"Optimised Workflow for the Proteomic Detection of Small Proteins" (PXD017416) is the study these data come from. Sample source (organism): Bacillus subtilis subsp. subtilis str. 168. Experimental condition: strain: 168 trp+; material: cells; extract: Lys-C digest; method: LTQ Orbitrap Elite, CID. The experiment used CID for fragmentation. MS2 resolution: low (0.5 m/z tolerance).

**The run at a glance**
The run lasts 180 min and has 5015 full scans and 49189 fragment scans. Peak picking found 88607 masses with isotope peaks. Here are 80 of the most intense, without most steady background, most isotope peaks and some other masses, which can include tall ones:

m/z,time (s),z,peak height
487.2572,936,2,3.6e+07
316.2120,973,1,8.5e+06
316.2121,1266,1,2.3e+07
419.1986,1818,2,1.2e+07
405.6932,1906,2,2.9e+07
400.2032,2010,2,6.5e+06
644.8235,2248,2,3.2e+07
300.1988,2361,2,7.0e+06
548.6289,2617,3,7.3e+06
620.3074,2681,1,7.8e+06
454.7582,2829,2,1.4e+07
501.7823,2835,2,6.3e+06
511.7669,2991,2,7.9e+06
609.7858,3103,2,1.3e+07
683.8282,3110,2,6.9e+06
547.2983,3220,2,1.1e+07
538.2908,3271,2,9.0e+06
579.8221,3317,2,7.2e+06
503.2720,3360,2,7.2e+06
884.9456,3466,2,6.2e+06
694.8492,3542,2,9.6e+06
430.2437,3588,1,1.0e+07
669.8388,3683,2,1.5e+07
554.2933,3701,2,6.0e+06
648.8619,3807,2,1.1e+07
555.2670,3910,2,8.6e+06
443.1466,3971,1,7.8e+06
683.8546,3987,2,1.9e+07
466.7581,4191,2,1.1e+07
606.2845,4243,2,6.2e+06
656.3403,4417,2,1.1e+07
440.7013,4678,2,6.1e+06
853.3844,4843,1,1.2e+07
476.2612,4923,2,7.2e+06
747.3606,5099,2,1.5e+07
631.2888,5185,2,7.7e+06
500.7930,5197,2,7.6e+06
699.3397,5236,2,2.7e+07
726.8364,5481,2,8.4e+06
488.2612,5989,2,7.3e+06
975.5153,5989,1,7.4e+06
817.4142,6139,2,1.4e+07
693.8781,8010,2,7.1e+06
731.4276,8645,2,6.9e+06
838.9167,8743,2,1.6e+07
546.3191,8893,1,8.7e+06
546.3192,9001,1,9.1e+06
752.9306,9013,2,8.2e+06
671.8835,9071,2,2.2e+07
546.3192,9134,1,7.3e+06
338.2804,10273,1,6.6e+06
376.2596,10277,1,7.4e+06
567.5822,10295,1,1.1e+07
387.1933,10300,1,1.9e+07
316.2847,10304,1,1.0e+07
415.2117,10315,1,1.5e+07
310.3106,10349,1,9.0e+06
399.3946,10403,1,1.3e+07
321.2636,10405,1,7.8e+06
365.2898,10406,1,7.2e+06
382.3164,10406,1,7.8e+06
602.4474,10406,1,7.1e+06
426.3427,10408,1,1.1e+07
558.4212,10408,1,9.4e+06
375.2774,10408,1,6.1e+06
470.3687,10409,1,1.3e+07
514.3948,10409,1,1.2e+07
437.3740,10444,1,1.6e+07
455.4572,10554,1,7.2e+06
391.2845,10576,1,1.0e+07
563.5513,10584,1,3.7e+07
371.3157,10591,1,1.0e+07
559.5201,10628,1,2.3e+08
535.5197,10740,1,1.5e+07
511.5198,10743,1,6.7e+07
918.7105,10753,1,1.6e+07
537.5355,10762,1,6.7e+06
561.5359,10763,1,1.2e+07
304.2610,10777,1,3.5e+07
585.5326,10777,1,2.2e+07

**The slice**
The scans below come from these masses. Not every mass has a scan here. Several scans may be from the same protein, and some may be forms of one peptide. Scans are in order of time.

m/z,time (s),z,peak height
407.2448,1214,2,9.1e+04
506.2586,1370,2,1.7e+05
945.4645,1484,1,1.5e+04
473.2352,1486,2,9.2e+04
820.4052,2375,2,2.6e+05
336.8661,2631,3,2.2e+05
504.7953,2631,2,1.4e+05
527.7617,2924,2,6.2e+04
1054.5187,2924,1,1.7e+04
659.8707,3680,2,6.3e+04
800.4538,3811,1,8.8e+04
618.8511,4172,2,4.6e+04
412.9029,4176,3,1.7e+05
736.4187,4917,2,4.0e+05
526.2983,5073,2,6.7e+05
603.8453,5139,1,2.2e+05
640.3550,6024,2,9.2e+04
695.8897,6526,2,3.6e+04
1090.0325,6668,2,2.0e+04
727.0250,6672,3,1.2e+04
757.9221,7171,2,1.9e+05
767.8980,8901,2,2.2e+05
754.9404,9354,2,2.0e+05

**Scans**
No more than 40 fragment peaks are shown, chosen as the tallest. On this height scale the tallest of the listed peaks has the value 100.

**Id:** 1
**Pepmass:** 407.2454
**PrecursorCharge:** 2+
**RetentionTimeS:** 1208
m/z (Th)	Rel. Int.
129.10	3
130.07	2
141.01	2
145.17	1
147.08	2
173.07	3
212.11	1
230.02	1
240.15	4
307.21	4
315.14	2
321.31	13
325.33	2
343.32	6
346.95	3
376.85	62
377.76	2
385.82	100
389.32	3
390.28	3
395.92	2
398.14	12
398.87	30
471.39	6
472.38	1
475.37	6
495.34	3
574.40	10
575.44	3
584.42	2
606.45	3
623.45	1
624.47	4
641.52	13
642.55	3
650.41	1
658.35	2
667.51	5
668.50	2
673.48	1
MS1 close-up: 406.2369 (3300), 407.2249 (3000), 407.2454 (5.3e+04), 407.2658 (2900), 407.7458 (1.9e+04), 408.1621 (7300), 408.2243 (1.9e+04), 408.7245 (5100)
Best hit: [Carbamyl]-EGIKPVK (85%)
What each peak is: y1-H2O at 129.10, y1 at 147.08, b1 at 173.07, a3 at 315.14, y6^2 at 321.31, p-H2O^2 at 398.14, y6-NH3 at 624.47, y6 at 641.52, y6 13C at 642.55, b6 at 667.51, b6 13C at 668.50

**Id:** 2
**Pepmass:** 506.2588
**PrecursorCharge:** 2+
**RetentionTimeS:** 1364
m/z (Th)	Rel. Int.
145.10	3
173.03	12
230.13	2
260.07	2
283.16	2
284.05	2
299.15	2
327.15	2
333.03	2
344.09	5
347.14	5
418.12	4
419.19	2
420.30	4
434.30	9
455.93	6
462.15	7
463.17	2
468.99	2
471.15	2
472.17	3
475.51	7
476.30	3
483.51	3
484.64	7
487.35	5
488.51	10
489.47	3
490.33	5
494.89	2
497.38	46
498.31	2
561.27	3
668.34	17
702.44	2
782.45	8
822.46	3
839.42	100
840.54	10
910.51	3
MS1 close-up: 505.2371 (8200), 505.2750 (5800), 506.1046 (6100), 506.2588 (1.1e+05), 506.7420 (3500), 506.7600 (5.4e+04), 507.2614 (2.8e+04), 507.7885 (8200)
Best hit: TAGNYASSLK (99%)
What each peak is: a2 at 145.10, b2 at 173.03, b3 at 230.13, b4-NH3 at 327.15, b4 at 344.09, y3 at 347.14, y8^2 at 420.30, y4 at 434.30, y9^2 at 455.93, y5-H2O at 487.35, b5-NH3 at 490.33, p-H2O^2 at 497.38, b6-NH3 at 561.27, y6 at 668.34, y7 at 782.45, y8-NH3 at 822.46, y8 at 839.42, y8 13C at 840.54, y9 at 910.51

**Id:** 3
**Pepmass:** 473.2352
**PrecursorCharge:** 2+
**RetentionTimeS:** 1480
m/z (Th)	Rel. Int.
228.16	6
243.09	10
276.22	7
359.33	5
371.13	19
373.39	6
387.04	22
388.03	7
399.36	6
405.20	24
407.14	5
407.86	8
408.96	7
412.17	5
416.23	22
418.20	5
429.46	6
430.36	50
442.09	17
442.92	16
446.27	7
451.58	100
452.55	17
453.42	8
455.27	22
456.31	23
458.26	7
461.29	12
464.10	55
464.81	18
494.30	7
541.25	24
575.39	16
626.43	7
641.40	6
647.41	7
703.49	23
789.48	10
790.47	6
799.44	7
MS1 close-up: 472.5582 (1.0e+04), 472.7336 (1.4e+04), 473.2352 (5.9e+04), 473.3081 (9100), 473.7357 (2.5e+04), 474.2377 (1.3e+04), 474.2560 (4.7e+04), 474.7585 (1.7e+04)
Best hit: [Carbamyl]-AQQVAEEK (90%)
What each peak is: b2 at 243.09, y2 at 276.22, b3 at 371.13, y3 at 405.20, y7^2 at 416.23, y4-H2O at 458.26, p-H2O^2 at 464.10, b5 at 541.25, y5 at 575.39, y6 at 703.49, b7 at 799.44

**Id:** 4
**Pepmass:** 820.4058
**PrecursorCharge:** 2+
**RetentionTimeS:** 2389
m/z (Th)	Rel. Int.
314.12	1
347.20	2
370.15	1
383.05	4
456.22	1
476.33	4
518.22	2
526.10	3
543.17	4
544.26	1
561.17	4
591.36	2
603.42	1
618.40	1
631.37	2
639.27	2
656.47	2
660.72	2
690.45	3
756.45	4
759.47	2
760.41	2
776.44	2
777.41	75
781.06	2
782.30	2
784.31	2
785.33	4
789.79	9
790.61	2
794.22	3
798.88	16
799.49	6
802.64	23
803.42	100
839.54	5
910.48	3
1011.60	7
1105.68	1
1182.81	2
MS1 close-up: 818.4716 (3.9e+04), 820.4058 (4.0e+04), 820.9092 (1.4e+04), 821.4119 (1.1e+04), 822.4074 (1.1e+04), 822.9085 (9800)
Best hit: GGTGNAK[Carbamyl]TAGNYASSLK (25%) or [Carbamyl]-GGTGNAKTAGNYASSLK (15%)
What each peak is (first sequence): y8 at 839.54, y9 at 910.48, y10 at 1011.60, y11 at 1182.81

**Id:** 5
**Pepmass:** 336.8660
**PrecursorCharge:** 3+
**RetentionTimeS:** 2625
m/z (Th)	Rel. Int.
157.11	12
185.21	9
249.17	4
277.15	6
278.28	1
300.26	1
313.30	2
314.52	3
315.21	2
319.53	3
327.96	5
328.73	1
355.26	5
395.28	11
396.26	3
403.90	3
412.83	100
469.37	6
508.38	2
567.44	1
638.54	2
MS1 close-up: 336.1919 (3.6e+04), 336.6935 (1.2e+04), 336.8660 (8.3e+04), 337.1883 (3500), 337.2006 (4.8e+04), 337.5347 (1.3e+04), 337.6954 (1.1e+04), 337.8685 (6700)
Best hit: ALDAAVHLAK (99%)
What each peak is: a2 at 157.11, b2 at 185.21, y7^2 at 355.26, y8-H2O^2 at 403.90, y8^2 at 412.83, y9^2 at 469.37, y5 at 567.44, y6 at 638.54

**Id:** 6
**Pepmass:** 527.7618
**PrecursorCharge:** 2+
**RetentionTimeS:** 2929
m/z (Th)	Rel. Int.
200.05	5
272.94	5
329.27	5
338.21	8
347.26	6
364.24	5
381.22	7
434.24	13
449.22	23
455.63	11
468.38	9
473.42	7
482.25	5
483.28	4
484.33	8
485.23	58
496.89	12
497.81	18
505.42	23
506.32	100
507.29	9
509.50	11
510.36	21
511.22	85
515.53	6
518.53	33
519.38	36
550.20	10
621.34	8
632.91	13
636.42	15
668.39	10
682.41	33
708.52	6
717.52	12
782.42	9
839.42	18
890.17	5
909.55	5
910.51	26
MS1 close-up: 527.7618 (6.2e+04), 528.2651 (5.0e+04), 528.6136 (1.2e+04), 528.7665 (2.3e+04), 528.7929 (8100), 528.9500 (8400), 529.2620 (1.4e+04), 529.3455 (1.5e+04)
Compared with scan 2, the neutral mass is about 43.01 Da heavier. Shared peaks include scan 2's y3, y4, y6, y7, y8 and y9.
Best hit: [Carbamyl]-TAGNYASSLK (90%)
What each peak is: y3-H2O at 329.27, y3 at 347.26, y4 at 434.24, y5 at 505.42, p-H2O^2 at 518.53, b5 at 550.20, b6 at 621.34, y6 at 668.39, y7 at 782.42, y8 at 839.42, y9 at 910.51

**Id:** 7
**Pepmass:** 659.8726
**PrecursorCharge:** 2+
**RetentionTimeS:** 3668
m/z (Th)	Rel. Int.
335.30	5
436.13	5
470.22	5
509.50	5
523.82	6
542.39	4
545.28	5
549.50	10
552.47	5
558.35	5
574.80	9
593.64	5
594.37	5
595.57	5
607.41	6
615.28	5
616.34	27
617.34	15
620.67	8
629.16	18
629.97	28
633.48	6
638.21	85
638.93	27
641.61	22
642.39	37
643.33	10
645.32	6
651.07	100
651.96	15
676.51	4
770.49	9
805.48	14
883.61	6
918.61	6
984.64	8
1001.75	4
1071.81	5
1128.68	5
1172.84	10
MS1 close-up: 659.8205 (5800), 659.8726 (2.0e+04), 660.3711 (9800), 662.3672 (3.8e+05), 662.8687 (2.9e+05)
Best hit: [Carbamyl]-QTIRVELTSTK (85%)
What each peak is: y3 at 335.30, b4 at 542.39, y5 at 549.50, y10^2 at 574.80, b5 at 641.61, p-H2O^2 at 651.07, b6 at 770.49, b7 at 883.61, b8 at 984.64, b9 at 1071.81, b10 at 1172.84

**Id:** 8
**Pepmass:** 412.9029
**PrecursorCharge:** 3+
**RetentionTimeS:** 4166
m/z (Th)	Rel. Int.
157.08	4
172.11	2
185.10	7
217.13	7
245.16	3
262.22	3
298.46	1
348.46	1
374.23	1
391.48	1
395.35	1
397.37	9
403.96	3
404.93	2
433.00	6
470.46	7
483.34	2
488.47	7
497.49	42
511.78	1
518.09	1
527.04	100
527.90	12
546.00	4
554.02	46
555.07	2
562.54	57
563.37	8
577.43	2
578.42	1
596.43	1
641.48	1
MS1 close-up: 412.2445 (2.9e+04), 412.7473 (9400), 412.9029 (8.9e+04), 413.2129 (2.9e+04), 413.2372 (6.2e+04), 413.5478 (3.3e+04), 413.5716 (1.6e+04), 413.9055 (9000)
Best hit: IAIDEVIQAHK (99%)
What each peak is: a2 at 157.08, b2 at 185.10, y7-H2O^2 at 403.96, b8-H2O^2 at 433.00, y8^2 at 470.46, y9^2 at 527.04, b10^2 at 546.00, y10^2 at 562.54

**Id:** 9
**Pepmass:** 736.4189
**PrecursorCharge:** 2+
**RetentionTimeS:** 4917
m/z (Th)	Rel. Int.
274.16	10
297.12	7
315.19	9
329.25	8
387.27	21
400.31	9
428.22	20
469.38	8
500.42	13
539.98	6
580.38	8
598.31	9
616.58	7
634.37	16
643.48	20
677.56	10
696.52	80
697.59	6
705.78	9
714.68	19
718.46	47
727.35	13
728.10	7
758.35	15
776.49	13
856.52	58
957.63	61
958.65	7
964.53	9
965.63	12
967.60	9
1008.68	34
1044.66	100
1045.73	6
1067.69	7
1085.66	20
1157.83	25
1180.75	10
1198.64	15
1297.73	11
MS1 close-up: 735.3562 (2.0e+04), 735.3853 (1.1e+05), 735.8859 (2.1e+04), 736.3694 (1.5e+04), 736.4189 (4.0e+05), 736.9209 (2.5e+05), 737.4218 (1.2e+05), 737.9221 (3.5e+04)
Best hit: VSQLSTC[Carbamidomethyl]PVLIVR (99%)
What each peak is: y2 at 274.16, b3-H2O at 297.12, b3 at 315.19, y3 at 387.27, a4 at 400.31, b4 at 428.22, y4 at 500.42, b6-H2O at 598.31, y11-H2O^2 at 634.37, y11^2 at 643.48, y6 at 696.52, y6 13C at 697.59, p-H2O^2 at 727.35, b7-H2O at 758.35, b7 at 776.49, y7 at 856.52, y8 at 957.63, y8 13C at 958.65, y9 at 1044.66, y9 13C at 1045.73, b10-H2O at 1067.69, b10 at 1085.66, y10 at 1157.83, b11-H2O at 1180.75, b11 at 1198.64, b12 at 1297.73

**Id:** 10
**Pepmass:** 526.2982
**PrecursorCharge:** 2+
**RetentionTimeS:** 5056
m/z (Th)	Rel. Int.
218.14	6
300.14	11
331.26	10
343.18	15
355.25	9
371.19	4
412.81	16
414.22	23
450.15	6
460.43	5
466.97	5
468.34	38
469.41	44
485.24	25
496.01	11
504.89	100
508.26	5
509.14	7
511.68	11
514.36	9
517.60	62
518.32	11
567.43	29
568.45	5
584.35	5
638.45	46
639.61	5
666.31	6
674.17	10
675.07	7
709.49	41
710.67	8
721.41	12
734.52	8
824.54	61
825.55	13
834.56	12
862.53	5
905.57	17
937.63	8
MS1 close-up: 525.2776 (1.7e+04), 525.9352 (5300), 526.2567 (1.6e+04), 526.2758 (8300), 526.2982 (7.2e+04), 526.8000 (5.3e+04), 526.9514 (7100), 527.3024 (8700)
Against scan 5, this peptide measures about 43.01 Da heavier. Recurring here: scan 5's y5, y6, y7^2, y8^2 and y9^2.
Best hit: [Carbamyl]-ALDAAVHLAK (85%)
What each peak is: y2 at 218.14, y3 at 331.26, b3 at 343.18, y7^2 at 355.25, y8^2 at 412.81, b4 at 414.22, y9-H2O^2 at 460.43, y4 at 468.34, y9^2 at 469.41, b5 at 485.24, p-H2O^2 at 517.60, y5 at 567.43, y5 13C at 568.45, b6 at 584.35, y6 at 638.45, y6 13C at 639.61, y7 at 709.49, y7 13C at 710.67, b7 at 721.41, y8 at 824.54, y8 13C at 825.55, b8 at 834.56, b9 at 905.57, y9 at 937.63

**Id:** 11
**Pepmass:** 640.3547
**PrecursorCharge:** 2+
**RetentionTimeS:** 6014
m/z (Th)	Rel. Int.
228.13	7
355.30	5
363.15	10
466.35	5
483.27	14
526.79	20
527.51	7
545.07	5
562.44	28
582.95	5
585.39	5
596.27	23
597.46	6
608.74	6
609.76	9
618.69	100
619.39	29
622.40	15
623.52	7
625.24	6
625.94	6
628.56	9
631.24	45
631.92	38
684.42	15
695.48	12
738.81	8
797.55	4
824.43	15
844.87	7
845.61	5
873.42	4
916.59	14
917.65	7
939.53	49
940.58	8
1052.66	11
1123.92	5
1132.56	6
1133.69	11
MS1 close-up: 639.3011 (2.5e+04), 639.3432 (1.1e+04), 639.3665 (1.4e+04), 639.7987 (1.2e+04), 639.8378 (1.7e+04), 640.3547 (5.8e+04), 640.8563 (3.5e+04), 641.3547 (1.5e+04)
Against scan 8, this peptide measures about 43.01 Da heavier. Recurring here: that scan's y9^2 and y10^2. Shifted by that mass: scan 8's b2 to 228.13.
Best hit: [Carbamyl]-IAIDEVIQAHK (85%)
What each peak is: b2 at 228.13, y3 at 355.30, y4-NH3 at 466.35, y4 at 483.27, y9^2 at 526.79, y10^2 at 562.44, b5 at 585.39, y5 at 596.27, y5 13C at 597.46, p-H2O^2 at 631.24, b6 at 684.42, y6 at 695.48, b7 at 797.55, y7 at 824.43, y8 at 939.53, y8 13C at 940.58, y9 at 1052.66, b10 at 1133.69

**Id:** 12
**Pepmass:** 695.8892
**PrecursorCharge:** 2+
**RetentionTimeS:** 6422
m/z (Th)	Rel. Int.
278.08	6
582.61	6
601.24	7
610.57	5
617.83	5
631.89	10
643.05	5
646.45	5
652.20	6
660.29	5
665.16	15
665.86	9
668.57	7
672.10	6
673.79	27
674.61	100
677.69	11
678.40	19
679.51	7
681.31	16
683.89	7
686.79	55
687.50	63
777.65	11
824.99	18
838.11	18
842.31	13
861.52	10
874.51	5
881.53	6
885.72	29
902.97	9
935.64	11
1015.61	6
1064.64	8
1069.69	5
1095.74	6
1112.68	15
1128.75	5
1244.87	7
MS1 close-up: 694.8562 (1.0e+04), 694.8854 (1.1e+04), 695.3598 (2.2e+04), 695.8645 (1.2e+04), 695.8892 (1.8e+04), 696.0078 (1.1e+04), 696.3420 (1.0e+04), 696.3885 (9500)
Best hit: [Carbamyl]-IAVESEFVRAVK (70%)
What each peak is: y10^2 at 582.61, y11^2 at 617.83, p-H2O^2 at 686.79, y8 at 935.64, y9 at 1064.64, b10-NH3 at 1128.75, b11 at 1244.87

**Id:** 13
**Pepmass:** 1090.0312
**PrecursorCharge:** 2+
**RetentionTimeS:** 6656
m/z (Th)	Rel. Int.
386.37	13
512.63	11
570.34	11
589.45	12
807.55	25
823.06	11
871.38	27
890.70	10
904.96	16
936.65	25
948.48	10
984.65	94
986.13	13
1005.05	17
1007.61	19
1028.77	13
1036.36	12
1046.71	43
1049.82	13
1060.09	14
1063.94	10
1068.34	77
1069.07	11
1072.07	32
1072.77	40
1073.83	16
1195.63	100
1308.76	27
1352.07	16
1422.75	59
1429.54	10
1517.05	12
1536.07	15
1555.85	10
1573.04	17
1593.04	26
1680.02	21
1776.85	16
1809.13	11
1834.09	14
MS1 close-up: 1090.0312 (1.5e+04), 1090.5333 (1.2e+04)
Best hit: [Carbamidomethyl]-ILSESGLNITSAESMADGAQK (85%)
What each peak is: y4-NH3 at 386.37, y6 at 589.45, y8 at 807.55, b8 at 871.38, y18^2 at 904.96, y9 at 936.65, y19^2 at 948.48, b9 at 984.65, y20^2 at 1005.05, y10 at 1007.61, y12 at 1195.63, y13 at 1308.76, y14 at 1422.75, y15 at 1536.07, b15-H2O at 1573.04, y16 at 1593.04, y17 at 1680.02, b17 at 1776.85, y18 at 1809.13, b18 at 1834.09

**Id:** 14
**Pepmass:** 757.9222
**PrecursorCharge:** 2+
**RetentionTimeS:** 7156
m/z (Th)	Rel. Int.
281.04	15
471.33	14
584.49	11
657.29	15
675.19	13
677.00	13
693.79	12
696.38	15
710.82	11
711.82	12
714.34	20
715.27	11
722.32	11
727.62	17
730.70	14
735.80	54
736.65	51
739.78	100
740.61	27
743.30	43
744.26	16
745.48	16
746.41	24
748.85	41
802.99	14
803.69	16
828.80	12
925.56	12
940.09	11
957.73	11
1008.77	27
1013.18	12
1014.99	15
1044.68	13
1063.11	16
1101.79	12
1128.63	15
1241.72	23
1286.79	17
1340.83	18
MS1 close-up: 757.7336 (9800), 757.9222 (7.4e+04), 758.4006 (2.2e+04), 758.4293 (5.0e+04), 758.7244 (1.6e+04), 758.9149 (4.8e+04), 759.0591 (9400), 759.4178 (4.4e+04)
Relative to scan 9, the neutral mass is about 43.01 Da heavier. Recurring here: scan 9's y8 and y9. Moved by the same mass: scan 9's b4 to 471.33, b10 to 1128.63, b11 to 1241.72, b12 to 1340.83.
Best hit: [Carbamyl]-VSQLSTC[Carbamidomethyl]PVLIVR (85%)
What each peak is: b4 at 471.33, p-H2O^2 at 748.85, y8 at 957.73, y9 at 1044.68, b10 at 1128.63, b11 at 1241.72, b12 at 1340.83

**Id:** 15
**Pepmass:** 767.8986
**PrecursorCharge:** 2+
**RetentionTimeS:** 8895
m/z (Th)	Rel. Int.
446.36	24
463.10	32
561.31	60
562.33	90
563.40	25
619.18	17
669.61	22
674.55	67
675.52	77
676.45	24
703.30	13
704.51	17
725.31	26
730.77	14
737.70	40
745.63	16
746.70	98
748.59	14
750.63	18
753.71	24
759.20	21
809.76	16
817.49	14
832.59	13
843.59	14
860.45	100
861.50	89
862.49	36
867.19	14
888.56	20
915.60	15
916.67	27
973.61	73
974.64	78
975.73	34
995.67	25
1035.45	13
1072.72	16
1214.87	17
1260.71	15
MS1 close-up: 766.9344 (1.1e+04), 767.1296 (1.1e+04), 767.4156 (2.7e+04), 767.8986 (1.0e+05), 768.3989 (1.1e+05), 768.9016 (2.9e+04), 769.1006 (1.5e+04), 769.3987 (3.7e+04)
Best hit: [Carbamyl]-GFSQVLWLDGIEK (85%)
What each peak is: y4 at 446.36, b4 at 463.10, y5 at 561.31, b5 at 562.33, b5 13C at 563.40, y6 at 674.55, b6 at 675.52, b6 13C at 676.45, p-H2O^2 at 759.20, b7-H2O or y7-NH3 at 843.59, y7 at 860.45, y8 at 973.61, b8 at 974.64, b8 13C at 975.73, y9 at 1072.72

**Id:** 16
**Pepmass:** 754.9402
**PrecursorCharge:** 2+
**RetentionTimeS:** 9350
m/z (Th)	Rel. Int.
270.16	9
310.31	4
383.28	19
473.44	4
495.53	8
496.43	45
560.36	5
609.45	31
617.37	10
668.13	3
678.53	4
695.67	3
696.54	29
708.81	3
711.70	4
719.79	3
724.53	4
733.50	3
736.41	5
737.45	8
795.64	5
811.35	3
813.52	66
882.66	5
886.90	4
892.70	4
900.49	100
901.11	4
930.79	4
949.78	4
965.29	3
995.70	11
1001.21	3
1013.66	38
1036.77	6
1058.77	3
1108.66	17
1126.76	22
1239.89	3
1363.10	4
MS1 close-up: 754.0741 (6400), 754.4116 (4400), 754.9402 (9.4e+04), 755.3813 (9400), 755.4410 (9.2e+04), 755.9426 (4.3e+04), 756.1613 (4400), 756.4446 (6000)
Best hit: [Carbamyl]-LLIILSPVGSYYK (90%)
What each peak is: b2 at 270.16, y2 at 310.31, b3 at 383.28, y3 at 473.44, b4 at 496.43, y4 at 560.36, b5 at 609.45, y5 at 617.37, b6-H2O at 678.53, b6 at 696.54, y7 at 813.52, y8-H2O at 882.66, b8 at 892.70, y8 at 900.49, b9 at 949.78, y9-H2O at 995.70, y9 at 1013.66, b10 at 1036.77, y10-H2O at 1108.66, y10 at 1126.76, y11 at 1239.89

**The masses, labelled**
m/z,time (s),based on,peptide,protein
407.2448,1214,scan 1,[Carbamyl]-EGIKPVK,ilvK
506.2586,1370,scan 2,TAGNYASSLK,ilvK
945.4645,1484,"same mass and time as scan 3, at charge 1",[Carbamyl]-AQQVAEEK,ilvK
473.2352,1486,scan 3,[Carbamyl]-AQQVAEEK,ilvK
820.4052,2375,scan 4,GGTGNAK[Carbamyl]TAGNYASSLK (only a guess),"ilvK, if the peptide is right"
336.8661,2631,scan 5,ALDAAVHLAK,yxiE
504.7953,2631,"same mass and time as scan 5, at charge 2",ALDAAVHLAK,yxiE
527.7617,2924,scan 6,[Carbamyl]-TAGNYASSLK,ilvK
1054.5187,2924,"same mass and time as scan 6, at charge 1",[Carbamyl]-TAGNYASSLK,ilvK
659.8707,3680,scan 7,[Carbamyl]-QTIRVELTSTK,ilvK
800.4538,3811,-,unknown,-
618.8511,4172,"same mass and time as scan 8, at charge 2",IAIDEVIQAHK,ilvK
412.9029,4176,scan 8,IAIDEVIQAHK,ilvK
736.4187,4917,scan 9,VSQLSTC[Carbamidomethyl]PVLIVR,yxiE
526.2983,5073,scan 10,[Carbamyl]-ALDAAVHLAK,yxiE
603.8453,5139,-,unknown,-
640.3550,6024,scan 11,[Carbamyl]-IAIDEVIQAHK,ilvK
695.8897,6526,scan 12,[Carbamyl]-IAVESEFVRAVK (uncertain),"ilvK, if the peptide is right"
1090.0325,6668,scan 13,[Carbamidomethyl]-ILSESGLNITSAESMADGAQK,sucC
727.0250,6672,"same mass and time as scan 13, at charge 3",[Carbamidomethyl]-ILSESGLNITSAESMADGAQK,sucC
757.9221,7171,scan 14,[Carbamyl]-VSQLSTC[Carbamidomethyl]PVLIVR,yxiE
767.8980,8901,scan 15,[Carbamyl]-GFSQVLWLDGIEK,ilvK
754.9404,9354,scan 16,[Carbamyl]-LLIILSPVGSYYK,ilvK

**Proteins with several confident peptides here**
- Scans 1, 2, 3, 6, 7, 8, 11, 15 and 16: 7 peptides of Branched-chain-amino-acid aminotransferase 2 (ilvK, P39576). These scans cover residues 4-14, 159-178, 198-228 and 281-291 of its 363 residues. Scans 4 and 12 may belong here too.
- Scans 5, 9, 10 and 14: 2 peptides of Universal stress protein YxiE (yxiE, P42297). These scans cover residues 18-27 and 136-148 of its 148 residues.